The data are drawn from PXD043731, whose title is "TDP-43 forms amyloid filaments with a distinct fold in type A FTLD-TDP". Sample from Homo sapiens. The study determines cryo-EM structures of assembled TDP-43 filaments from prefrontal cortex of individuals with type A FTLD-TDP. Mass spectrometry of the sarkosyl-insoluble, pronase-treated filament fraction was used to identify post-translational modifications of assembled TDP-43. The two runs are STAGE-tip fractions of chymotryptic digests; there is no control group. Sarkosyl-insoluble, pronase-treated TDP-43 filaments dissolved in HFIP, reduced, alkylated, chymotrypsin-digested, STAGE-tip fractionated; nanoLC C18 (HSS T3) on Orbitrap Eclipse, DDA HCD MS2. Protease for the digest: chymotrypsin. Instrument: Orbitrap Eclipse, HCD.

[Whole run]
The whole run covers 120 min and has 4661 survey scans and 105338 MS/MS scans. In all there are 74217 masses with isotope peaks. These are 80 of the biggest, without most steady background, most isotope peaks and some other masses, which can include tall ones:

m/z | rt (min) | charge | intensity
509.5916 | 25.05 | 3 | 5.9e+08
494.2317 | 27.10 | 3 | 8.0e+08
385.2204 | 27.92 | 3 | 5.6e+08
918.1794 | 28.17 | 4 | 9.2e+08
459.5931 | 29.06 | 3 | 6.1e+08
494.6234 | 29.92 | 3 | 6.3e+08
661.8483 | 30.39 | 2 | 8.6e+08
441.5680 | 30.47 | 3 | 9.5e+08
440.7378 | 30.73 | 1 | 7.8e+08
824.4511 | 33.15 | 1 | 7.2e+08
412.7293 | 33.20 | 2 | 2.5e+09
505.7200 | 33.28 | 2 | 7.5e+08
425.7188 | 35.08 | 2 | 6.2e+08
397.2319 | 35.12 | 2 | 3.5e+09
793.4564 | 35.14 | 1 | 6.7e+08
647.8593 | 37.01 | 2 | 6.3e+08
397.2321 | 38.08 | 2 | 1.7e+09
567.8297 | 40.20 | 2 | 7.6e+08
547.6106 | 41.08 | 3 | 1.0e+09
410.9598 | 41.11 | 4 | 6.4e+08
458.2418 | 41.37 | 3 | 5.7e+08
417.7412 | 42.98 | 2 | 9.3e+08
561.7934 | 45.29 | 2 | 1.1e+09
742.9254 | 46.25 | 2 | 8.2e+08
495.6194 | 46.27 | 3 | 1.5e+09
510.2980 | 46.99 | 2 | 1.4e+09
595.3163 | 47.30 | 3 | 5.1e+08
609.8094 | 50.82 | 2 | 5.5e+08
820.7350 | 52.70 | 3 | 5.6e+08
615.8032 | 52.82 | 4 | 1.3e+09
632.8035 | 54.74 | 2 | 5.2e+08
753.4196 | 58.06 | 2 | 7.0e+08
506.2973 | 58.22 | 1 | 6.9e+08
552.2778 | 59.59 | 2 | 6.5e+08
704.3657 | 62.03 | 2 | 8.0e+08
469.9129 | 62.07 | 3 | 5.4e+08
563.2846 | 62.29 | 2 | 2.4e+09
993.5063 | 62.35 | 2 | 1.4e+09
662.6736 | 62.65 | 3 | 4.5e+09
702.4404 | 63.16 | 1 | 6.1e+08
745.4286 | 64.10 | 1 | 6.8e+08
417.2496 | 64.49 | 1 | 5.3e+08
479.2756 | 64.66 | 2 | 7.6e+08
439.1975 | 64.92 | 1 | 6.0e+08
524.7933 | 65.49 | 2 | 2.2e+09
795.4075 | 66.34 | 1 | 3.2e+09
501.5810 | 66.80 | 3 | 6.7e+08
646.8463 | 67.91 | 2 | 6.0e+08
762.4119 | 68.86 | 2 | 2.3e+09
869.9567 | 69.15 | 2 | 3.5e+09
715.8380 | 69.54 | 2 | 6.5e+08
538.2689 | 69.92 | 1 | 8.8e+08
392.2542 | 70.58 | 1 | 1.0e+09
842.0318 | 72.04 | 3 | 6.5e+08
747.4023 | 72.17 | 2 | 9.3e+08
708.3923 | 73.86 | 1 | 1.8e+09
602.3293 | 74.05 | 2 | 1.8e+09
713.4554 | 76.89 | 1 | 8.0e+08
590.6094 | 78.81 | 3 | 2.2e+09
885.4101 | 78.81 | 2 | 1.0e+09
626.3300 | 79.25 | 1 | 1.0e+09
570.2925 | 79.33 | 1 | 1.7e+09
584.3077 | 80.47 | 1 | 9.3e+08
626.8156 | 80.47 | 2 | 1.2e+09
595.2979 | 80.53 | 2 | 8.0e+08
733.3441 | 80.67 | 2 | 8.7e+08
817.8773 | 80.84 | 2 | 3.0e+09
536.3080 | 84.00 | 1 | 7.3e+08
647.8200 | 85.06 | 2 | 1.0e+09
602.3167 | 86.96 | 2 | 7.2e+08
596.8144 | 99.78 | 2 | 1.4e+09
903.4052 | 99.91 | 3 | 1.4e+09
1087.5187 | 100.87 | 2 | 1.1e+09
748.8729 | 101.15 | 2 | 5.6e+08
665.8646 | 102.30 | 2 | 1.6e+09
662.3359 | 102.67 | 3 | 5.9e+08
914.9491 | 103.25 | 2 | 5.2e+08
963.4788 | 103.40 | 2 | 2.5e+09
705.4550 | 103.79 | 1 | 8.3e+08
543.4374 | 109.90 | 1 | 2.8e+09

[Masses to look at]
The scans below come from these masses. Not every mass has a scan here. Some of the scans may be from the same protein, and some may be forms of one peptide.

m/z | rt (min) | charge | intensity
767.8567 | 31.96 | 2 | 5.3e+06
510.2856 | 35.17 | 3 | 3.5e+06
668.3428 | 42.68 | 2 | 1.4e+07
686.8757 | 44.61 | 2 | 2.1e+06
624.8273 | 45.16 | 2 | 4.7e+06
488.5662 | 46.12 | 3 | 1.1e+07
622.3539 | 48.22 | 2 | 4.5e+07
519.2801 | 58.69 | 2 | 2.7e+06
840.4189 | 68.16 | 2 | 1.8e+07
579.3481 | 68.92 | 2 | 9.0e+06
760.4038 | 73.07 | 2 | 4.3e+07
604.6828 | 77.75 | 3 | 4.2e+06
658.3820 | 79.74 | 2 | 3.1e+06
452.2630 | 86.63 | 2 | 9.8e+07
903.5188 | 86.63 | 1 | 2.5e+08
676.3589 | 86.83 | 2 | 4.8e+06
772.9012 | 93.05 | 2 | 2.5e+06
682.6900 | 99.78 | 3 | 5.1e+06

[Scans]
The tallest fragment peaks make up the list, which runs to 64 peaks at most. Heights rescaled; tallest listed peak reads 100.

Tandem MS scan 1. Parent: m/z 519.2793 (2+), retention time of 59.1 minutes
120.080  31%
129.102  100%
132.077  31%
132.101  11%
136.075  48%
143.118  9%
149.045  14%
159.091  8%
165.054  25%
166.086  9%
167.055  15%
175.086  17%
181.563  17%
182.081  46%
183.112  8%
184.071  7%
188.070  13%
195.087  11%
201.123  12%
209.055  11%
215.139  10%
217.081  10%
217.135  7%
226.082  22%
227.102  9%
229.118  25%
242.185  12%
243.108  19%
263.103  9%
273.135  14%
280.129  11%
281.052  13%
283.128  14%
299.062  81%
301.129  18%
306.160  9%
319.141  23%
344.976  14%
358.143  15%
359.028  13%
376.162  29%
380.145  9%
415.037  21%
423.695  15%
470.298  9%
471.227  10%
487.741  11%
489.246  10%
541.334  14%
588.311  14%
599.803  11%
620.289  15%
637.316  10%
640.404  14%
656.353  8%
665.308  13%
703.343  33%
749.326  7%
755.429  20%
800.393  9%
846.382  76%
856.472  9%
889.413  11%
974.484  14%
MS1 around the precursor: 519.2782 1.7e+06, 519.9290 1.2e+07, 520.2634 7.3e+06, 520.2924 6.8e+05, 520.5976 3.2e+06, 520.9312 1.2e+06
Potential peptides:
1. KLLDAVDTY (0.99)
Identified fragments:
120.080  31% <?>
129.102  100% <?>
132.077  31% <?>
132.101  11% <?>
136.075  48% <imm. Y>
143.118  9% <?>
149.045  14% <?>
159.091  8% <?>
165.054  25% <?>
166.086  9% <?>
167.055  15% <?>
175.086  17% <?>
181.563  17% <?>
182.081  46% <y1>
183.112  8% <?>
184.071  7% <?>
188.070  13% <?>
195.087  11% <?>
201.123  12% <?>
209.055  11% <?>
215.139  10% <?>
217.081  10% <?>
217.135  7% <?>
226.082  22% <?>
227.102  9% <?>
229.118  25% <?>
242.185  12% <b2>
243.108  19% <?>
263.103  9% <?>
273.135  14% <?>
280.129  11% <?>
281.052  13% <?>
283.128  14% <y2>
299.062  81% <?>
301.129  18% <?>
306.160  9% <?>
319.141  23% <?>
344.976  14% <?>
358.143  15% <?>
359.028  13% <?>
376.162  29% <?>
380.145  9% <y3-H2O>
415.037  21% <?>
423.695  15% <?>
470.298  9% <b4>
471.227  10% <?>
487.741  11% <?>
489.246  10% <?>
541.334  14% <b5>
588.311  14% <?>
599.803  11% <?>
620.289  15% <?>
637.316  10% <?>
640.404  14% <b6>
656.353  8% <?>
665.308  13% <?>
703.343  33% <?>
749.326  7% <?>
755.429  20% <b7>
800.393  9% <?>
846.382  76% <?>
856.472  9% <b8>
889.413  11% <?>
974.484  14% <?>

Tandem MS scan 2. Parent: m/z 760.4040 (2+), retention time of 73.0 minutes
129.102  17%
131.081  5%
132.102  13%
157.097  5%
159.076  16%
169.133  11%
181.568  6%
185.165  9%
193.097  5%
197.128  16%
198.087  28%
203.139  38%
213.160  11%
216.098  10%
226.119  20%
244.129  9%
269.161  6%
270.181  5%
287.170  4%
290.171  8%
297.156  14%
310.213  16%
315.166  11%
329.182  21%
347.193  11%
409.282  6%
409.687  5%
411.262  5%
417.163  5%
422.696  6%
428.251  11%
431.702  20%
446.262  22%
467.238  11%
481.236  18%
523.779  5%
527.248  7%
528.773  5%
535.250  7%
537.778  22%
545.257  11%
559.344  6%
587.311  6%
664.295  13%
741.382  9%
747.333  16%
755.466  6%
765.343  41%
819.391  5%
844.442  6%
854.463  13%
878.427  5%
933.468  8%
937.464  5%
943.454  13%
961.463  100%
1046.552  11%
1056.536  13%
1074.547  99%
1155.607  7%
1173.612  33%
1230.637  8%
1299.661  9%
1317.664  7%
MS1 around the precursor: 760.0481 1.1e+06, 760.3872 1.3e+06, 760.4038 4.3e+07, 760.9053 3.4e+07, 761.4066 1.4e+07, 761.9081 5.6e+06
Potential peptides:
1. GYKGEETPVIVGSAL (0.99)
Identified fragments:
129.102  17% <internal VG-CO>
131.081  5% <internal SA-CO>
132.102  13% <y1>
157.097  5% <internal VG>
159.076  16% <internal SA>
169.133  11% <internal PV-CO>
181.568  6% <?>
185.165  9% <internal VI-CO>
193.097  5% <a2>
197.128  16% <internal PV>
198.087  28% <internal GSA-H2O>
203.139  38% <y2>
213.160  11% <internal VI>
216.098  10% <internal GSA>
226.119  20% <internal VGS-H2O>
244.129  9% <internal VGS>
269.161  6% <?>
270.181  5% <internal IVG>
287.170  4% <?>
290.171  8% <y3>
297.156  14% <internal KGE-H2O>
310.213  16% <internal PVI>
315.166  11% <internal KGE>
329.182  21% <y4-H2O>
347.193  11% <y4>
409.282  6% <internal PVIV>
409.687  5% <?>
411.262  5% <internal TPVI>
417.163  5% <internal GEET>
422.696  6% <b8-H2O(2+)>
428.251  11% <y5-H2O>
431.702  20% <b8(2+)>
446.262  22% <y5>
467.238  11% <?>
481.236  18% <b9(2+)>
523.779  5% <?>
527.248  7% <?>
528.773  5% <b10-H2O(2+)>
535.250  7% <b5>
537.778  22% <b10(2+)>
545.257  11% <?>
559.344  6% <y6>
587.311  6% <b11(2+)>
664.295  13% <b6>
741.382  9% <?>
747.333  16% <b7-H2O>
755.466  6% <y8>
765.343  41% <b7>
819.391  5% <?>
844.442  6% <?>
854.463  13% <?>
878.427  5% <?>
933.468  8% <a9>
937.464  5% <?>
943.454  13% <b9-H2O>
961.463  100% <b9>
1046.552  11% <a10>
1056.536  13% <b10-H2O>
1074.547  99% <b10>
1155.607  7% <b11-H2O>
1173.612  33% <b11>
1230.637  8% <b12>
1299.661  9% <b13-H2O>
1317.664  7% <b13>

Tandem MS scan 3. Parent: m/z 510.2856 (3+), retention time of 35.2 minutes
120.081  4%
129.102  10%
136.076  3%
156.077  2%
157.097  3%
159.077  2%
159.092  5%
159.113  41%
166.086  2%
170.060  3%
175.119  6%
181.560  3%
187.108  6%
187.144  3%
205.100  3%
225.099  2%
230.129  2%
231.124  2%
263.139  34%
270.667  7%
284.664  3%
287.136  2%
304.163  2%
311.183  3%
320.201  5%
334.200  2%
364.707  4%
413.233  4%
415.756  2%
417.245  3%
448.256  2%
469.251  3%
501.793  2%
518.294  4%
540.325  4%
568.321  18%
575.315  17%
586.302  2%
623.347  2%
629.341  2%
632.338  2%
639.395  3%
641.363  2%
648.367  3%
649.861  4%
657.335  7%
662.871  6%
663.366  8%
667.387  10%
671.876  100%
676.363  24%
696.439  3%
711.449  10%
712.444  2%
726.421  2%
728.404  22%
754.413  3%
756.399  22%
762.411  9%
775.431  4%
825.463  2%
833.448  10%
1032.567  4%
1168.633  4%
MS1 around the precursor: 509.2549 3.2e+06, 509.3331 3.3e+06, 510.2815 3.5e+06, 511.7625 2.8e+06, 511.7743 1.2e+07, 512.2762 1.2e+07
Potential peptides:
1. SVPGRGTVVTGTLER (0.99)
Identified fragments:
120.081  4% <?>
129.102  10% <?>
136.076  3% <?>
156.077  2% <?>
157.097  3% <?>
159.077  2% <internal GT>
159.092  5% <?>
159.113  41% <a2>
166.086  2% <?>
170.060  3% <?>
175.119  6% <y1>
181.560  3% <?>
187.108  6% <b2>
187.144  3% <?>
205.100  3% <?>
225.099  2% <?>
230.129  2% <?>
231.124  2% <?>
263.139  34% <?>
270.667  7% <?>
284.664  3% <?>
287.136  2% <y2-NH3>
304.163  2% <y2>
311.183  3% <internal PGR>
320.201  5% <?>
334.200  2% <?>
364.707  4% <?>
413.233  4% <?>
415.756  2% <?>
417.245  3% <y3>
448.256  2% <y13(3+)>
469.251  3% <internal PGRGT>
501.793  2% <?>
518.294  4% <y4>
540.325  4% <?>
568.321  18% <internal PGRGTV>
575.315  17% <y5>
586.302  2% <?>
623.347  2% <y12(2+)>
629.341  2% <?>
632.338  2% <?>
639.395  3% <?>
641.363  2% <?>
648.367  3% <?>
649.861  4% <?>
657.335  7% <?>
662.871  6% <y13-H2O(2+)>
663.366  8% <y13-NH3(2+)>
667.387  10% <?>
671.876  100% <y13(2+)>
676.363  24% <y6>
696.439  3% <?>
711.449  10% <?>
712.444  2% <?>
726.421  2% <?>
728.404  22% <?>
754.413  3% <?>
756.399  22% <?>
762.411  9% <?>
775.431  4% <y7>
825.463  2% <?>
833.448  10% <?>
1032.567  4% <y10>
1168.633  4% <?>

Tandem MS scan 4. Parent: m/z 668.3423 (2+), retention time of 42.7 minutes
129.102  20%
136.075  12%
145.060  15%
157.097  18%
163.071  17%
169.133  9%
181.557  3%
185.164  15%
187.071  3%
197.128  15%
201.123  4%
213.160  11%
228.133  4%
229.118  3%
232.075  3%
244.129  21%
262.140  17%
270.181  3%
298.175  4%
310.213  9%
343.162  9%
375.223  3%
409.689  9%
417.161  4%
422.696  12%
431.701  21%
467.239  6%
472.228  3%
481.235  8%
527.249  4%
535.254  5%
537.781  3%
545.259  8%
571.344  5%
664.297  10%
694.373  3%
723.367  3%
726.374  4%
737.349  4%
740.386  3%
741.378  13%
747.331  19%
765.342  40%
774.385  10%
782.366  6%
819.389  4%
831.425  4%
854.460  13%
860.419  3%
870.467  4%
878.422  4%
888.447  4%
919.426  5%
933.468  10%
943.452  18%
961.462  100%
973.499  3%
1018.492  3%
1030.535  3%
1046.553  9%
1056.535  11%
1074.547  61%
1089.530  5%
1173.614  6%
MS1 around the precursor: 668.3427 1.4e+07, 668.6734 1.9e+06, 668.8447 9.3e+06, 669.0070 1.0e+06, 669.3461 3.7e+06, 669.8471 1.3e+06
Against scan 2, this peptide measures about 184.12 Da lighter. The peaks in common include that scan's b6, b7, b8(2+), b9, b9(2+), b10, b10(2+) and b11. Moved by the same mass: that scan's y4 to 163.071 (y2 here), y5 to 262.140 (y3 here), y6 to 375.223 (y4 here), y8 to 571.344 (y6 here).
Potential peptides:
1. GYKGEETPVIVGS (0.99)
Identified fragments:
129.102  20% <internal VG-CO>
136.075  12% <imm. Y>
145.060  15% <y2-H2O>
157.097  18% <internal VG>
163.071  17% <y2>
169.133  9% <internal PV-CO>
181.557  3% <?>
185.164  15% <internal VI-CO>
187.071  3% <internal GE>
197.128  15% <internal PV>
201.123  4% <?>
213.160  11% <internal VI>
228.133  4% <?>
229.118  3% <?>
232.075  3% <?>
244.129  21% <y3-H2O>
262.140  17% <y3>
270.181  3% <internal IVG>
298.175  4% <internal TPV>
310.213  9% <internal PVI>
343.162  9% <?>
375.223  3% <y4>
409.689  9% <?>
417.161  4% <internal GEET>
422.696  12% <b8-H2O(2+)>
431.701  21% <b8(2+)>
467.239  6% <?>
472.228  3% <b9-H2O(2+)>
481.235  8% <b9(2+)>
527.249  4% <?>
535.254  5% <b5>
537.781  3% <b10(2+)>
545.259  8% <?>
571.344  5% <y6>
664.297  10% <b6>
694.373  3% <?>
723.367  3% <?>
726.374  4% <?>
737.349  4% <a7>
740.386  3% <?>
741.378  13% <?>
747.331  19% <b7-H2O>
765.342  40% <b7>
774.385  10% <?>
782.366  6% <?>
819.389  4% <?>
831.425  4% <?>
854.460  13% <?>
860.419  3% <?>
870.467  4% <?>
878.422  4% <?>
888.447  4% <?>
919.426  5% <?>
933.468  10% <a9>
943.452  18% <b9-H2O>
961.462  100% <b9>
973.499  3% <?>
1018.492  3% <?>
1030.535  3% <?>
1046.553  9% <a10>
1056.535  11% <b10-H2O>
1074.547  61% <b10>
1089.530  5% <?>
1173.614  6% <b11>

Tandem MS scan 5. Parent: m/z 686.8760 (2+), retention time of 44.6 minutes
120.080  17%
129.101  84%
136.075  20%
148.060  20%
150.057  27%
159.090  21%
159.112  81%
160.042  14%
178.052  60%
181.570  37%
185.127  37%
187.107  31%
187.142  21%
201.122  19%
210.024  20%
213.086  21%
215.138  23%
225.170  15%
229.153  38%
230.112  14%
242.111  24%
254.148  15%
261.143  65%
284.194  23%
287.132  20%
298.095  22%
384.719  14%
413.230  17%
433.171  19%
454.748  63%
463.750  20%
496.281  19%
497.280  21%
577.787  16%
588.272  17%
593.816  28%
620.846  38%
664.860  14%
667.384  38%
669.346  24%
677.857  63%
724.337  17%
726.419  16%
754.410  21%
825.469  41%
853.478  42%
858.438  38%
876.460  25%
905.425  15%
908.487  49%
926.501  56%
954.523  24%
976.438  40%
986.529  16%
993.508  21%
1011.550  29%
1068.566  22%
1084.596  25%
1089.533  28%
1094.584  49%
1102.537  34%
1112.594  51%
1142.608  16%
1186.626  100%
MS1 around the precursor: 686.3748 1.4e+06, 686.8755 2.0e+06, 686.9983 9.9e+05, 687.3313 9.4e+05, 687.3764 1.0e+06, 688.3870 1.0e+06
Relative to scan 3, this peptide measures about 156.10 Da lighter. Shared peaks include scan 3's b2. Moved by the same mass, divided by the ion's charge: that scan's y3 to 261.143 (y2 here), y10 to 876.460 (y9 here), y13(2+) to 593.816 (y12(2+) here).
Potential peptides:
1. SVPGRGTVVTGTLE (0.99)
Identified fragments:
120.080  17% <?>
129.101  84% <?>
136.075  20% <?>
148.060  20% <y1>
150.057  27% <?>
159.090  21% <?>
159.112  81% <a2>
160.042  14% <?>
178.052  60% <?>
181.570  37% <?>
185.127  37% <?>
187.107  31% <b2>
187.142  21% <?>
201.122  19% <?>
210.024  20% <?>
213.086  21% <?>
215.138  23% <?>
225.170  15% <?>
229.153  38% <?>
230.112  14% <?>
242.111  24% <?>
254.148  15% <internal VPG>
261.143  65% <y2>
284.194  23% <?>
287.132  20% <?>
298.095  22% <?>
384.719  14% <?>
413.230  17% <?>
433.171  19% <?>
454.748  63% <?>
463.750  20% <?>
496.281  19% <?>
497.280  21% <b5>
577.787  16% <?>
588.272  17% <?>
593.816  28% <y12(2+)>
620.846  38% <?>
664.860  14% <?>
667.384  38% <?>
669.346  24% <?>
677.857  63% <prec-H2O(2+)>
724.337  17% <?>
726.419  16% <a8>
754.410  21% <b8>
825.469  41% <?>
853.478  42% <b9>
858.438  38% <y9-H2O>
876.460  25% <y9>
905.425  15% <?>
908.487  49% <?>
926.501  56% <?>
954.523  24% <b10>
976.438  40% <?>
986.529  16% <?>
993.508  21% <?>
1011.550  29% <b11>
1068.566  22% <?>
1084.596  25% <a12>
1089.533  28% <?>
1094.584  49% <b12-H2O>
1102.537  34% <?>
1112.594  51% <b12>
1142.608  16% <?>
1186.626  100% <y12>

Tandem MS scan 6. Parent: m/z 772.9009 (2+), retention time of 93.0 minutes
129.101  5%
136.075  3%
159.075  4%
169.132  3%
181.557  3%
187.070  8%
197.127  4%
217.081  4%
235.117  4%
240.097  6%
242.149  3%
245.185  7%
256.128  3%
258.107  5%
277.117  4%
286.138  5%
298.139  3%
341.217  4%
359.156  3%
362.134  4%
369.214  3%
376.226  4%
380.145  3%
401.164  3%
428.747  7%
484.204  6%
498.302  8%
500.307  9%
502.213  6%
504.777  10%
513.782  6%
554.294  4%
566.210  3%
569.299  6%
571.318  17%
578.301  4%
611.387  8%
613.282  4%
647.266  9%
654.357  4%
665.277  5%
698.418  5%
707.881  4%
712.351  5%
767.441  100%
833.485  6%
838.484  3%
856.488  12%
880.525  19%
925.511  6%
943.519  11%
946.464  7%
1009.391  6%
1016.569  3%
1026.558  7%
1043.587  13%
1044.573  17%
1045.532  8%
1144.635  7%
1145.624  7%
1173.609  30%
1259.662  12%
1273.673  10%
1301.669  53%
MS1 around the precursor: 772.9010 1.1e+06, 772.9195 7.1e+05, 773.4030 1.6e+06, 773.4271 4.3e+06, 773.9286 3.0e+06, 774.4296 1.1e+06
Potential peptides:
1. DAVDTYIPVPARDL (0.99)
Identified fragments:
129.101  5% <?>
136.075  3% <imm. Y>
159.075  4% <a2>
169.132  3% <internal PV-CO>
181.557  3% <?>
187.070  8% <b2>
197.127  4% <internal PV>
217.081  4% <internal DT>
235.117  4% <?>
240.097  6% <?>
242.149  3% <?>
245.185  7% <?>
256.128  3% <?>
258.107  5% <?>
277.117  4% <?>
286.138  5% <b3>
298.139  3% <?>
341.217  4% <?>
359.156  3% <?>
362.134  4% <internal DTY-H2O>
369.214  3% <?>
376.226  4% <?>
380.145  3% <internal DTY>
401.164  3% <b4>
428.747  7% <?>
484.204  6% <b5-H2O>
498.302  8% <?>
500.307  9% <?>
502.213  6% <b5>
504.777  10% <?>
513.782  6% <y9-NH3(2+)>
554.294  4% <y5-NH3>
566.210  3% <?>
569.299  6% <?>
571.318  17% <y5>
578.301  4% <?>
611.387  8% <?>
613.282  4% <?>
647.266  9% <b6-H2O>
654.357  4% <?>
665.277  5% <b6>
698.418  5% <?>
707.881  4% <?>
712.351  5% <?>
767.441  100% <y7>
833.485  6% <?>
838.484  3% <?>
856.488  12% <?>
880.525  19% <y8>
925.511  6% <?>
943.519  11% <?>
946.464  7% <?>
1009.391  6% <?>
1016.569  3% <?>
1026.558  7% <y9-NH3>
1043.587  13% <y9>
1044.573  17% <?>
1045.532  8% <?>
1144.635  7% <y10>
1145.624  7% <?>
1173.609  30% <?>
1259.662  12% <y11>
1273.673  10% <?>
1301.669  53% <?>

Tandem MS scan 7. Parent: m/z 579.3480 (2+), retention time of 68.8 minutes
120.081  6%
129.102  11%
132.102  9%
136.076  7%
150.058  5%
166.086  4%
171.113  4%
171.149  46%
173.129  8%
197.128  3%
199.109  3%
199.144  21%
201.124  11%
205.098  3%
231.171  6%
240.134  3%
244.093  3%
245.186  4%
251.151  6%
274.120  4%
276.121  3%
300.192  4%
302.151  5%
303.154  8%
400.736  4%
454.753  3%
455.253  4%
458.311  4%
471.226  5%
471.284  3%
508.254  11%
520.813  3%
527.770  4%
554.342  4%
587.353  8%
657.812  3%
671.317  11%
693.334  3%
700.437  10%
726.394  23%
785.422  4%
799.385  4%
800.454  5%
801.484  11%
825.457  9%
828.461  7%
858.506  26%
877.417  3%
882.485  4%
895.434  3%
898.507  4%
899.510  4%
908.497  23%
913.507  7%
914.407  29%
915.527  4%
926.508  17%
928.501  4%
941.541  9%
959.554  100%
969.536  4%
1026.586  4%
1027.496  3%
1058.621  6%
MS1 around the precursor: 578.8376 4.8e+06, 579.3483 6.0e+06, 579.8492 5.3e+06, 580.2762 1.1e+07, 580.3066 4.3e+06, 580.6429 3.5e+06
Potential peptides:
1. VVTGTLERGIL (0.99)
Identified fragments:
120.081  6% <?>
129.102  11% <?>
132.102  9% <y1>
136.076  7% <?>
150.058  5% <?>
166.086  4% <?>
171.113  4% <internal GI>
171.149  46% <a2>
173.129  8% <internal VT-CO>
197.128  3% <?>
199.109  3% <?>
199.144  21% <b2>
201.124  11% <internal VT>
205.098  3% <?>
231.171  6% <?>
240.134  3% <?>
244.093  3% <?>
245.186  4% <y2>
251.151  6% <?>
274.120  4% <?>
276.121  3% <?>
300.192  4% <b3>
302.151  5% <?>
303.154  8% <?>
400.736  4% <?>
454.753  3% <?>
455.253  4% <?>
458.311  4% <y4>
471.226  5% <?>
471.284  3% <?>
508.254  11% <?>
520.813  3% <y10-H2O(2+)>
527.770  4% <?>
554.342  4% <?>
587.353  8% <y5>
657.812  3% <?>
671.317  11% <?>
693.334  3% <?>
700.437  10% <y6>
726.394  23% <?>
785.422  4% <?>
799.385  4% <?>
800.454  5% <?>
801.484  11% <y7>
825.457  9% <?>
828.461  7% <?>
858.506  26% <y8>
877.417  3% <?>
882.485  4% <?>
895.434  3% <?>
898.507  4% <?>
899.510  4% <?>
908.497  23% <?>
913.507  7% <b9>
914.407  29% <?>
915.527  4% <?>
926.508  17% <?>
928.501  4% <?>
941.541  9% <y9-H2O>
959.554  100% <y9>
969.536  4% <?>
1026.586  4% <?>
1027.496  3% <?>
1058.621  6% <y10>

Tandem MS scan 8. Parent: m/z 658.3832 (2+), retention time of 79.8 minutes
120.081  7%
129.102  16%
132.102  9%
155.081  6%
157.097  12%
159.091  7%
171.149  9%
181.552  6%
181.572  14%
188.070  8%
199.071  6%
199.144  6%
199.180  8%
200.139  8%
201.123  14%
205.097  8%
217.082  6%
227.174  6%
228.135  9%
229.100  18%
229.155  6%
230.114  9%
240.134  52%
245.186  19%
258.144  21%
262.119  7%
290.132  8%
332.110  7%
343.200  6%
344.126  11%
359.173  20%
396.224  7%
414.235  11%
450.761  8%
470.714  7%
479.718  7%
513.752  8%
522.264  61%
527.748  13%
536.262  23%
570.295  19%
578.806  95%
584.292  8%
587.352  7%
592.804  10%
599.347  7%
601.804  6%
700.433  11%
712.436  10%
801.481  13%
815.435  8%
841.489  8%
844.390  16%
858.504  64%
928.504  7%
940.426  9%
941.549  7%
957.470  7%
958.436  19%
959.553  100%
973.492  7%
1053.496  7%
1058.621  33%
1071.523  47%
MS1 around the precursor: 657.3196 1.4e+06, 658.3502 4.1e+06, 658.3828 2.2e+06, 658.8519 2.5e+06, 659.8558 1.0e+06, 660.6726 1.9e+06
Compared with scan 7, this peptide measures about 158.07 Da heavier. Shared peaks include that scan's y1, y2, y5, y6, y7, y8, y9 and y10.
Potential peptides:
1. GTVVTGTLERGIL (0.99)
Identified fragments:
120.081  7% <?>
129.102  16% <?>
132.102  9% <y1>
155.081  6% <?>
157.097  12% <?>
159.091  7% <?>
171.149  9% <?>
181.552  6% <?>
181.572  14% <?>
188.070  8% <?>
199.071  6% <?>
199.144  6% <?>
199.180  8% <?>
200.139  8% <?>
201.123  14% <?>
205.097  8% <?>
217.082  6% <?>
227.174  6% <y2-H2O>
228.135  9% <?>
229.100  18% <?>
229.155  6% <?>
230.114  9% <?>
240.134  52% <b3-H2O>
245.186  19% <y2>
258.144  21% <b3>
262.119  7% <?>
290.132  8% <?>
332.110  7% <?>
343.200  6% <?>
344.126  11% <?>
359.173  20% <?>
396.224  7% <?>
414.235  11% <?>
450.761  8% <?>
470.714  7% <?>
479.718  7% <?>
513.752  8% <?>
522.264  61% <?>
527.748  13% <?>
536.262  23% <?>
570.295  19% <?>
578.806  95% <?>
584.292  8% <?>
587.352  7% <y5>
592.804  10% <?>
599.347  7% <?>
601.804  6% <?>
700.433  11% <y6>
712.436  10% <?>
801.481  13% <y7>
815.435  8% <?>
841.489  8% <?>
844.390  16% <?>
858.504  64% <y8>
928.504  7% <?>
940.426  9% <?>
941.549  7% <y9-H2O>
957.470  7% <?>
958.436  19% <?>
959.553  100% <y9>
973.492  7% <?>
1053.496  7% <?>
1058.621  33% <y10>
1071.523  47% <?>

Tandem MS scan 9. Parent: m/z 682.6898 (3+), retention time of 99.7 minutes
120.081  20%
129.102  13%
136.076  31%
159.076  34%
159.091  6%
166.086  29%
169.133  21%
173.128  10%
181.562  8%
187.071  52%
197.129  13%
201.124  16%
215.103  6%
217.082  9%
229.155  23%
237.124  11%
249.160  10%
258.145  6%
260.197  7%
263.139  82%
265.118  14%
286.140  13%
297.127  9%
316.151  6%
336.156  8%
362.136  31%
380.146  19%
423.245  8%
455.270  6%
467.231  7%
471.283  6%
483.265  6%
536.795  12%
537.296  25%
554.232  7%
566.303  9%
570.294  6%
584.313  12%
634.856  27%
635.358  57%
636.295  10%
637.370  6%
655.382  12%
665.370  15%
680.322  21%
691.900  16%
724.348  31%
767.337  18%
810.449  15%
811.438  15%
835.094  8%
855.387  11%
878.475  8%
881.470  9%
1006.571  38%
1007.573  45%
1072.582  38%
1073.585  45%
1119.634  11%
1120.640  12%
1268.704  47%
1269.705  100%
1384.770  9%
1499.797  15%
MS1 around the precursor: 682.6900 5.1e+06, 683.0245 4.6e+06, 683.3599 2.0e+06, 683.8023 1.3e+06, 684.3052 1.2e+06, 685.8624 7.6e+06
Relative to scan 6, this peptide measures about 501.26 Da heavier. The peaks in common include that scan's b2 and b3. Shifted by that mass: scan 6's y5 to 1072.582 (y9 here), y7 to 1268.704 (y11 here).
Potential peptides:
1. DAVDTYIPVPARDLEKPF (0.90)
Identified fragments:
120.081  20% <imm. F>
129.102  13% <?>
136.076  31% <imm. Y>
159.076  34% <a2>
159.091  6% <?>
166.086  29% <y1>
169.133  21% <?>
173.128  10% <?>
181.562  8% <?>
187.071  52% <b2>
197.129  13% <?>
201.124  16% <?>
215.103  6% <?>
217.082  9% <?>
229.155  23% <?>
237.124  11% <?>
249.160  10% <?>
258.145  6% <a3>
260.197  7% <?>
263.139  82% <y2>
265.118  14% <?>
286.140  13% <b3>
297.127  9% <?>
316.151  6% <internal VDT>
336.156  8% <?>
362.136  31% <internal DTY-H2O>
380.146  19% <internal DTY>
423.245  8% <?>
455.270  6% <?>
467.231  7% <?>
471.283  6% <?>
483.265  6% <?>
536.795  12% <y9(2+)>
537.296  25% <?>
554.232  7% <?>
566.303  9% <?>
570.294  6% <?>
584.313  12% <?>
634.856  27% <y11(2+)>
635.358  57% <?>
636.295  10% <?>
637.370  6% <?>
655.382  12% <?>
665.370  15% <?>
680.322  21% <?>
691.900  16% <?>
724.348  31% <?>
767.337  18% <?>
810.449  15% <?>
811.438  15% <?>
835.094  8% <?>
855.387  11% <?>
878.475  8% <?>
881.470  9% <?>
1006.571  38% <?>
1007.573  45% <?>
1072.582  38% <y9>
1073.585  45% <y9 iso1>
1119.634  11% <?>
1120.640  12% <?>
1268.704  47% <y11>
1269.705  100% <?>
1384.770  9% <?>
1499.797  15% <?>

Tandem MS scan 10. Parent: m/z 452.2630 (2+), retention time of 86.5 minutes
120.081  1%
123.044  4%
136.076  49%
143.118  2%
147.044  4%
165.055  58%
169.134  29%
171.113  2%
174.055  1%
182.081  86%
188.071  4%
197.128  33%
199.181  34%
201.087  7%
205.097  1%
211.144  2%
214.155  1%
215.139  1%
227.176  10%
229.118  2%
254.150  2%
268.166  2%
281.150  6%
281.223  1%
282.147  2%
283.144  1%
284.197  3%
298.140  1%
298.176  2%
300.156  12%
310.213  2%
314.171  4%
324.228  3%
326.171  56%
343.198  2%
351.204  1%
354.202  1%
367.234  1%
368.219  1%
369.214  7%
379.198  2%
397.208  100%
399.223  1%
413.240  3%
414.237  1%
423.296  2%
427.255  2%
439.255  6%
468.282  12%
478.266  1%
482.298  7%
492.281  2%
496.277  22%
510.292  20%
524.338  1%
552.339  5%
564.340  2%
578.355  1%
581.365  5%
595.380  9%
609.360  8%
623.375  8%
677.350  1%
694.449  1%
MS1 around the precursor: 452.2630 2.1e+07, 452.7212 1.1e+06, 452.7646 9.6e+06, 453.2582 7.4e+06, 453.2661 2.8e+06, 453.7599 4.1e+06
Potential peptides:
1. LLPVEAVY (0.90)
Identified fragments:
120.081  1% <?>
123.044  4% <?>
136.076  49% <imm. Y>
143.118  2% <?>
147.044  4% <?>
165.055  58% <?>
169.134  29% <?>
171.113  2% <?>
174.055  1% <?>
182.081  86% <y1>
188.071  4% <?>
197.128  33% <?>
199.181  34% <a2>
201.087  7% <?>
205.097  1% <?>
211.144  2% <?>
214.155  1% <?>
215.139  1% <?>
227.176  10% <b2>
229.118  2% <?>
254.150  2% <?>
268.166  2% <?>
281.150  6% <y2>
281.223  1% <?>
282.147  2% <internal VEA-H2O>
283.144  1% <?>
284.197  3% <?>
298.140  1% <?>
298.176  2% <?>
300.156  12% <internal VEA>
310.213  2% <internal LPV>
314.171  4% <?>
324.228  3% <b3>
326.171  56% <internal PVE>
343.198  2% <?>
351.204  1% <?>
354.202  1% <?>
367.234  1% <?>
368.219  1% <?>
369.214  7% <?>
379.198  2% <?>
397.208  100% <internal PVEA>
399.223  1% <internal VEAV>
413.240  3% <?>
414.237  1% <?>
423.296  2% <b4>
427.255  2% <?>
439.255  6% <internal LPVE>
468.282  12% <?>
478.266  1% <?>
482.298  7% <?>
492.281  2% <?>
496.277  22% <internal PVEAV>
510.292  20% <?>
524.338  1% <?>
552.339  5% <b5>
564.340  2% <?>
578.355  1% <?>
581.365  5% <?>
595.380  9% <a6>
609.360  8% <?>
623.375  8% <b6>
677.350  1% <y6>
694.449  1% <?>

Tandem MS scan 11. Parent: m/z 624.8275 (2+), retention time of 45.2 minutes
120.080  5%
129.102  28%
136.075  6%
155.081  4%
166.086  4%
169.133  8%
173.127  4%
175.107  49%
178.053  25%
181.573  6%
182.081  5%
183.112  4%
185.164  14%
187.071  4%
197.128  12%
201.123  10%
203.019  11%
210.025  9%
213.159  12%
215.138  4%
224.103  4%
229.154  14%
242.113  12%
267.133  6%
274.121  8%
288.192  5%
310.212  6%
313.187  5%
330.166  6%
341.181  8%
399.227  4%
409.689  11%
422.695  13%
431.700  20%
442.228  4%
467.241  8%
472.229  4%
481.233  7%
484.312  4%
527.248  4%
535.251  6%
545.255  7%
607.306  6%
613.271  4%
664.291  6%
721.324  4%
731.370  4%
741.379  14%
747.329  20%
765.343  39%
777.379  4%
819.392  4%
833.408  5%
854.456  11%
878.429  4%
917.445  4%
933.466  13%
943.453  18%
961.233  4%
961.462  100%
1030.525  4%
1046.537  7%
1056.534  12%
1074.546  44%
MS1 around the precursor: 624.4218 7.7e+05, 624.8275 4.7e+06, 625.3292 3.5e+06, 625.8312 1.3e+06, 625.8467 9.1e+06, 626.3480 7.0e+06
Relative to scan 4, the neutral mass is about 87.03 Da lighter. Recurring here: scan 4's b5, b6, b7, b8(2+), b9, b9(2+) and b10. Shifted by that mass: scan 4's y3 to 175.107 (y2 here), y4 to 288.192 (y3 here), y6 to 484.312 (y5 here).
Potential peptides:
1. GYKGEETPVIVG (0.99)
Identified fragments:
120.080  5% <?>
129.102  28% <?>
136.075  6% <imm. Y>
155.081  4% <?>
166.086  4% <?>
169.133  8% <internal PV-CO>
173.127  4% <?>
175.107  49% <y2>
178.053  25% <?>
181.573  6% <?>
182.081  5% <?>
183.112  4% <?>
185.164  14% <internal VI-CO>
187.071  4% <internal GE>
197.128  12% <internal PV>
201.123  10% <?>
203.019  11% <?>
210.025  9% <?>
213.159  12% <internal VI>
215.138  4% <?>
224.103  4% <?>
229.154  14% <?>
242.113  12% <?>
267.133  6% <?>
274.121  8% <?>
288.192  5% <y3>
310.212  6% <internal PVI>
313.187  5% <?>
330.166  6% <?>
341.181  8% <?>
399.227  4% <?>
409.689  11% <?>
422.695  13% <b8-H2O(2+)>
431.700  20% <b8(2+)>
442.228  4% <?>
467.241  8% <?>
472.229  4% <b9-H2O(2+)>
481.233  7% <b9(2+)>
484.312  4% <y5>
527.248  4% <?>
535.251  6% <b5>
545.255  7% <?>
607.306  6% <?>
613.271  4% <?>
664.291  6% <b6>
721.324  4% <?>
731.370  4% <?>
741.379  14% <?>
747.329  20% <b7-H2O>
765.343  39% <b7>
777.379  4% <?>
819.392  4% <?>
833.408  5% <?>
854.456  11% <?>
878.429  4% <?>
917.445  4% <?>
933.466  13% <a9>
943.453  18% <b9-H2O>
961.233  4% <?>
961.462  100% <b9>
1030.525  4% <?>
1046.537  7% <?>
1056.534  12% <b10-H2O>
1074.546  44% <b10>

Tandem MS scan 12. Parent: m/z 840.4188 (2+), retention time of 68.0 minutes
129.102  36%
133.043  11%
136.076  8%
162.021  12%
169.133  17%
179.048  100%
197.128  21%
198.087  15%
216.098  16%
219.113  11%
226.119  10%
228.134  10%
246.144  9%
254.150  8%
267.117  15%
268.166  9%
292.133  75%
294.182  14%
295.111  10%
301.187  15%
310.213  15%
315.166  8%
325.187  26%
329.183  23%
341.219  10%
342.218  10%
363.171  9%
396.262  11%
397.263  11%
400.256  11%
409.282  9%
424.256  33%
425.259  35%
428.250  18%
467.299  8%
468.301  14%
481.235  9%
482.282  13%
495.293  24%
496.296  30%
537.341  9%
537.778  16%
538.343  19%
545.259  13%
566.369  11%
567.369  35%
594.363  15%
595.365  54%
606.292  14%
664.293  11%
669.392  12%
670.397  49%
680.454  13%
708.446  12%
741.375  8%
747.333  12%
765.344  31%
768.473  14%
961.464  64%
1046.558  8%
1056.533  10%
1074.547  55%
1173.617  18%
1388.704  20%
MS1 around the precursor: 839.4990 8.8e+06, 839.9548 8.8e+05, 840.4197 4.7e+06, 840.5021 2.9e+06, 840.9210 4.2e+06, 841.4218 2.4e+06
Compared with scan 2, the neutral mass is about 160.03 Da heavier. Shared peaks include that scan's b6, b7, b9, b9(2+), b10, b10(2+) and b11. Moved by the same mass: that scan's y1 to 292.133 (y2 here), y2 to 363.171 (y3 here), y5 to 606.292 (y6 here).
Potential peptides:
1. GYKGEETPVIVGSALC[+57.0215] (0.99)
Identified fragments:
129.102  36% <?>
133.043  11% <imm. C(cam)>
136.076  8% <imm. Y>
162.021  12% <?>
169.133  17% <?>
179.048  100% <y1>
197.128  21% <?>
198.087  15% <internal GSA-H2O>
216.098  16% <internal GSA>
219.113  11% <?>
226.119  10% <?>
228.134  10% <?>
246.144  9% <?>
254.150  8% <?>
267.117  15% <?>
268.166  9% <?>
292.133  75% <y2>
294.182  14% <?>
295.111  10% <?>
301.187  15% <?>
310.213  15% <internal PVI>
315.166  8% <internal KGE>
325.187  26% <?>
329.183  23% <internal GSAL>
341.219  10% <?>
342.218  10% <?>
363.171  9% <y3>
396.262  11% <?>
397.263  11% <?>
400.256  11% <?>
409.282  9% <internal PVIV>
424.256  33% <?>
425.259  35% <?>
428.250  18% <?>
467.299  8% <?>
468.301  14% <?>
481.235  9% <b9(2+)>
482.282  13% <?>
495.293  24% <?>
496.296  30% <?>
537.341  9% <?>
537.778  16% <b10(2+)>
538.343  19% <?>
545.259  13% <?>
566.369  11% <?>
567.369  35% <?>
594.363  15% <?>
595.365  54% <?>
606.292  14% <y6>
664.293  11% <b6>
669.392  12% <?>
670.397  49% <?>
680.454  13% <?>
708.446  12% <?>
741.375  8% <?>
747.333  12% <b7-H2O>
765.344  31% <b7>
768.473  14% <?>
961.464  64% <b9>
1046.558  8% <a10>
1056.533  10% <b10-H2O>
1074.547  55% <b10>
1173.617  18% <b11>
1388.704  20% <b14>

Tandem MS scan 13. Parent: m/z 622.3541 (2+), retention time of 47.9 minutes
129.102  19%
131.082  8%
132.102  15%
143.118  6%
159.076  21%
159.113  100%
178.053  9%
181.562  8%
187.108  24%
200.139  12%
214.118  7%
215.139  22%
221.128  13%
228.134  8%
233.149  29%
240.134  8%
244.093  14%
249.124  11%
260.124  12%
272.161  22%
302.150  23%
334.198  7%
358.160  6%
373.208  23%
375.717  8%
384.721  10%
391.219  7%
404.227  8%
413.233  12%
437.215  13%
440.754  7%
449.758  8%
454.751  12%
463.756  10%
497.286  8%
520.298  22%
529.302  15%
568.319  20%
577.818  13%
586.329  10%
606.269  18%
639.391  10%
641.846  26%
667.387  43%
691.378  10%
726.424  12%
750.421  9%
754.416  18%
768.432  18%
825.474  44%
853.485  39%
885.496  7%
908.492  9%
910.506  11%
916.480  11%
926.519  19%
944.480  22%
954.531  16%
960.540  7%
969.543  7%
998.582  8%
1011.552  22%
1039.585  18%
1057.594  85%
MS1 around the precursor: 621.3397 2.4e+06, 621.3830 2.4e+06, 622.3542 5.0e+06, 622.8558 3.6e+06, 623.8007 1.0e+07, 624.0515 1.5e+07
Against scan 5, this peptide measures about 129.04 Da lighter. Recurring here: that scan's b2, b5, b8, b9, b10 and b11. Moved by the same mass, divided by the ion's charge: scan 5's y2 to 132.102 (y1 here), y12 to 1057.594 (y11 here), y12(2+) to 529.302 (y11(2+) here).
Potential peptides:
1. SVPGRGTVVTGTL (0.99)
Identified fragments:
129.102  19% <?>
131.082  8% <internal GT-CO>
132.102  15% <y1>
143.118  6% <?>
159.076  21% <internal GT>
159.113  100% <a2>
178.053  9% <?>
181.562  8% <?>
187.108  24% <b2>
200.139  12% <?>
214.118  7% <?>
215.139  22% <y2-H2O>
221.128  13% <?>
228.134  8% <?>
233.149  29% <y2>
240.134  8% <?>
244.093  14% <?>
249.124  11% <?>
260.124  12% <internal TGT>
272.161  22% <y3-H2O>
302.150  23% <?>
334.198  7% <?>
358.160  6% <?>
373.208  23% <y4-H2O>
375.717  8% <?>
384.721  10% <?>
391.219  7% <y4>
404.227  8% <?>
413.233  12% <?>
437.215  13% <?>
440.754  7% <?>
449.758  8% <?>
454.751  12% <?>
463.756  10% <?>
497.286  8% <b5>
520.298  22% <y11-H2O(2+)>
529.302  15% <y11(2+)>
568.319  20% <internal PGRGTV>
577.818  13% <?>
586.329  10% <?>
606.269  18% <?>
639.391  10% <?>
641.846  26% <?>
667.387  43% <?>
691.378  10% <?>
726.424  12% <a8>
750.421  9% <?>
754.416  18% <b8>
768.432  18% <?>
825.474  44% <?>
853.485  39% <b9>
885.496  7% <?>
908.492  9% <?>
910.506  11% <?>
916.480  11% <?>
926.519  19% <?>
944.480  22% <?>
954.531  16% <b10>
960.540  7% <y10>
969.543  7% <?>
998.582  8% <?>
1011.552  22% <b11>
1039.585  18% <y11-H2O>
1057.594  85% <y11>

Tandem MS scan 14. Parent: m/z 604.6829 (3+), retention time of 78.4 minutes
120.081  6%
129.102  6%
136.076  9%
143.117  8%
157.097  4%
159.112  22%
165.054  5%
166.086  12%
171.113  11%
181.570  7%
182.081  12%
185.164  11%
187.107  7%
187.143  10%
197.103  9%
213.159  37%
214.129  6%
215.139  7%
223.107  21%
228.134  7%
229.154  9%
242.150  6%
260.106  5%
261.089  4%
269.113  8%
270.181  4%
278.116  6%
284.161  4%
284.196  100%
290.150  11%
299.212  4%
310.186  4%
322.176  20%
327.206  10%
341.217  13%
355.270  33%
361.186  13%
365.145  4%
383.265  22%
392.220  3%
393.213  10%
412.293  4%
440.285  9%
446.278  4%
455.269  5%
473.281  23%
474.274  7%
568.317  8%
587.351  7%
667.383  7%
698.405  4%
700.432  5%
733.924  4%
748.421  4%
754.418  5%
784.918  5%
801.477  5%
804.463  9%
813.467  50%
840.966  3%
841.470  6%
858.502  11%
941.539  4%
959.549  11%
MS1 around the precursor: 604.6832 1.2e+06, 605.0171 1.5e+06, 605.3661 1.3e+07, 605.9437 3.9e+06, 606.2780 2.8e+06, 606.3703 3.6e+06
Compared with scan 3, the neutral mass is about 283.19 Da heavier. Shared peaks include that scan's b2. Shifted by that mass: scan 3's y2 to 587.351 (y5 here), y3 to 700.432 (y6 here), y4 to 801.477 (y7 here), y5 to 858.502 (y8 here), y6 to 959.549 (y9 here).
Potential peptides:
1. SVPGRGTVVTGTLERGIL (0.99)
Identified fragments:
120.081  6% <?>
129.102  6% <?>
136.076  9% <?>
143.117  8% <?>
157.097  4% <?>
159.112  22% <a2>
165.054  5% <?>
166.086  12% <?>
171.113  11% <?>
181.570  7% <?>
182.081  12% <?>
185.164  11% <?>
187.107  7% <b2>
187.143  10% <?>
197.103  9% <?>
213.159  37% <?>
214.129  6% <?>
215.139  7% <?>
223.107  21% <?>
228.134  7% <?>
229.154  9% <?>
242.150  6% <?>
260.106  5% <?>
261.089  4% <?>
269.113  8% <?>
270.181  4% <?>
278.116  6% <?>
284.161  4% <b3>
284.196  100% <y3-H2O>
290.150  11% <?>
299.212  4% <?>
310.186  4% <?>
322.176  20% <?>
327.206  10% <?>
341.217  13% <?>
355.270  33% <?>
361.186  13% <?>
365.145  4% <?>
383.265  22% <?>
392.220  3% <?>
393.213  10% <?>
412.293  4% <?>
440.285  9% <?>
446.278  4% <?>
455.269  5% <?>
473.281  23% <?>
474.274  7% <?>
568.317  8% <internal PGRGTV>
587.351  7% <y5>
667.383  7% <?>
698.405  4% <?>
700.432  5% <y6>
733.924  4% <?>
748.421  4% <?>
754.418  5% <b8>
784.918  5% <?>
801.477  5% <y7>
804.463  9% <y16-H2O(2+)>
813.467  50% <y16(2+)>
840.966  3% <b17(2+)>
841.470  6% <y8-NH3>
858.502  11% <y8>
941.539  4% <y9-H2O>
959.549  11% <y9>

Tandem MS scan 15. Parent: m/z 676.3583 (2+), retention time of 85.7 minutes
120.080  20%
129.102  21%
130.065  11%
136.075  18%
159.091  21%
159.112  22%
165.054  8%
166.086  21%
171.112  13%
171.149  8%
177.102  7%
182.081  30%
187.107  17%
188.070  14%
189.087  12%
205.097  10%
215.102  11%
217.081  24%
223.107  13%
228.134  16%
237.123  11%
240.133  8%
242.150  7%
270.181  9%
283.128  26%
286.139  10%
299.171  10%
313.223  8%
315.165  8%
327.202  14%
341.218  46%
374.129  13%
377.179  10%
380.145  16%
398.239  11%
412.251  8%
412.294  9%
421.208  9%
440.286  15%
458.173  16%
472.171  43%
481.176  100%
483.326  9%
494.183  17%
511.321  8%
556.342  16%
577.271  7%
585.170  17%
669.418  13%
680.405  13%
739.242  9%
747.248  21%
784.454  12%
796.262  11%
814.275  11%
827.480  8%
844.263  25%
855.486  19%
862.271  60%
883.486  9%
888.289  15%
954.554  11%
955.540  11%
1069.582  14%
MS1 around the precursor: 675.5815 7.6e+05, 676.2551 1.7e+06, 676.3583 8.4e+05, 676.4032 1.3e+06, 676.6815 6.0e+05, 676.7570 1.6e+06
Relative to scan 1, this peptide measures about 314.16 Da heavier. Recurring here: that scan's y1 and y2. Shifted by that mass: that scan's b2 to 556.342 (b5 here), b4 to 784.454 (b7 here), b5 to 855.486 (b8 here), b6 to 954.554 (b9 here), b7 to 1069.582 (b10 here).
Potential peptides:
1. SVQKLLDAVDTY (0.99)
Identified fragments:
120.080  20% <?>
129.102  21% <?>
130.065  11% <?>
136.075  18% <imm. Y>
159.091  21% <?>
159.112  22% <a2>
165.054  8% <?>
166.086  21% <?>
171.112  13% <?>
171.149  8% <?>
177.102  7% <?>
182.081  30% <y1>
187.107  17% <b2>
188.070  14% <?>
189.087  12% <?>
205.097  10% <?>
215.102  11% <?>
217.081  24% <?>
223.107  13% <?>
228.134  16% <?>
237.123  11% <?>
240.133  8% <?>
242.150  7% <?>
270.181  9% <?>
283.128  26% <y2>
286.139  10% <internal DAV>
299.171  10% <?>
313.223  8% <?>
315.165  8% <b3>
327.202  14% <?>
341.218  46% <?>
374.129  13% <?>
377.179  10% <?>
380.145  16% <y3-H2O>
398.239  11% <?>
412.251  8% <?>
412.294  9% <?>
421.208  9% <?>
440.286  15% <?>
458.173  16% <?>
472.171  43% <?>
481.176  100% <?>
483.326  9% <internal QKLL>
494.183  17% <?>
511.321  8% <?>
556.342  16% <b5>
577.271  7% <?>
585.170  17% <?>
669.418  13% <b6>
680.405  13% <?>
739.242  9% <?>
747.248  21% <?>
784.454  12% <b7>
796.262  11% <?>
814.275  11% <?>
827.480  8% <?>
844.263  25% <?>
855.486  19% <b8>
862.271  60% <?>
883.486  9% <?>
888.289  15% <?>
954.554  11% <b9>
955.540  11% <?>
1069.582  14% <b10>

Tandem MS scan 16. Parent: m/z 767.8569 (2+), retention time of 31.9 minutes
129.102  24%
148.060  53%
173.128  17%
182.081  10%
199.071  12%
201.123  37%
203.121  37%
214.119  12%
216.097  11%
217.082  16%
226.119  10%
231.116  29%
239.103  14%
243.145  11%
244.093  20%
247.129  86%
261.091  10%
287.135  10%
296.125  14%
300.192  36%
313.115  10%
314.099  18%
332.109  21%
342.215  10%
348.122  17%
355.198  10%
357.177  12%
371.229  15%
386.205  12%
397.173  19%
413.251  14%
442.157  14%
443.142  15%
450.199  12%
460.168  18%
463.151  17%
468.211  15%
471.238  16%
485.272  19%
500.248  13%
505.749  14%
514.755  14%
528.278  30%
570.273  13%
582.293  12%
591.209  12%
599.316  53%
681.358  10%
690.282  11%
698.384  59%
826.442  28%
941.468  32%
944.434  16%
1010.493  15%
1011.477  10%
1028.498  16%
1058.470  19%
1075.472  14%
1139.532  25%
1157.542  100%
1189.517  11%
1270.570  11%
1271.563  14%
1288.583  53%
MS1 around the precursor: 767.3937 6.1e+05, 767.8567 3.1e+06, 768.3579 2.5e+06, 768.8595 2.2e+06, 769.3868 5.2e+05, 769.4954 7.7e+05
Potential peptides:
1. VNKADAVQDSEMVE (0.98)
Identified fragments:
129.102  24% <?>
148.060  53% <y1>
173.128  17% <?>
182.081  10% <?>
199.071  12% <internal SE-H2O>
201.123  37% <?>
203.121  37% <internal MV-CO>
214.119  12% <b2>
216.097  11% <internal QD-CO>
217.082  16% <internal SE>
226.119  10% <?>
231.116  29% <internal MV>
239.103  14% <?>
243.145  11% <internal NK>
244.093  20% <internal QD>
247.129  86% <y2>
261.091  10% <internal EM>
287.135  10% <?>
296.125  14% <?>
300.192  36% <?>
313.115  10% <?>
314.099  18% <internal DSE-H2O>
332.109  21% <internal DSE>
342.215  10% <b3>
348.122  17% <internal SEM>
355.198  10% <?>
357.177  12% <internal ADAV>
371.229  15% <?>
386.205  12% <internal KADA>
397.173  19% <?>
413.251  14% <b4>
442.157  14% <?>
443.142  15% <?>
450.199  12% <?>
460.168  18% <internal QDSE>
463.151  17% <internal DSEM>
468.211  15% <?>
471.238  16% <b9(2+)>
485.272  19% <?>
500.248  13% <?>
505.749  14% <b10-H2O(2+)>
514.755  14% <b10(2+)>
528.278  30% <b5>
570.273  13% <b11-H2O(2+)>
582.293  12% <b6-NH3>
591.209  12% <?>
599.316  53% <b6>
681.358  10% <b7-NH3>
690.282  11% <?>
698.384  59% <b7>
826.442  28% <b8>
941.468  32% <b9>
944.434  16% <?>
1010.493  15% <b10-H2O>
1011.477  10% <b10-NH3>
1028.498  16% <b10>
1058.470  19% <?>
1075.472  14% <?>
1139.532  25% <b11-H2O>
1157.542  100% <b11>
1189.517  11% <?>
1270.570  11% <b12-H2O>
1271.563  14% <b12-NH3>
1288.583  53% <b12>

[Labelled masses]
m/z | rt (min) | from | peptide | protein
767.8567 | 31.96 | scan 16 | VNKADAVQDSEMVE | TUFM
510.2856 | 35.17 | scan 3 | SVPGRGTVVTGTLER | TUFM
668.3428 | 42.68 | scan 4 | GYKGEETPVIVGS | TUFM
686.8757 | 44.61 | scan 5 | SVPGRGTVVTGTLE | TUFM
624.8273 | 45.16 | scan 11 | GYKGEETPVIVG | TUFM
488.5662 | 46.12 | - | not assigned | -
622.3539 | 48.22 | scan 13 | SVPGRGTVVTGTL | TUFM
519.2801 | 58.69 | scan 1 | KLLDAVDTY | TUFM
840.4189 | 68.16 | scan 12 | GYKGEETPVIVGSALC[+57.0215] | TUFM
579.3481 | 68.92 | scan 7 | VVTGTLERGIL | TUFM
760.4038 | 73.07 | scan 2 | GYKGEETPVIVGSAL | TUFM
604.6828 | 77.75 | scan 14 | SVPGRGTVVTGTLERGIL | TUFM
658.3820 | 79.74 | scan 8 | GTVVTGTLERGIL | TUFM
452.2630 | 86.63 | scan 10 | LLPVEAVY | TUFM
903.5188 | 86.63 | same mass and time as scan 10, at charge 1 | LLPVEAVY | TUFM
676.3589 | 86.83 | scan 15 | SVQKLLDAVDTY | TUFM
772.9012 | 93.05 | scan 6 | DAVDTYIPVPARDL | TUFM
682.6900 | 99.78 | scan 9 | DAVDTYIPVPARDLEKPF | TUFM

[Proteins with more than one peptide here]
- Scans 1, 2, 3, 4, 5, 6, 7, 8, 9, 10, 11, 12, 13, 14, 15 and 16: 16 peptides of Elongation factor Tu, mitochondrial (TUFM, P49411). These scans cover residues 183-196, 210-225 and 238-287 of its 455 residues.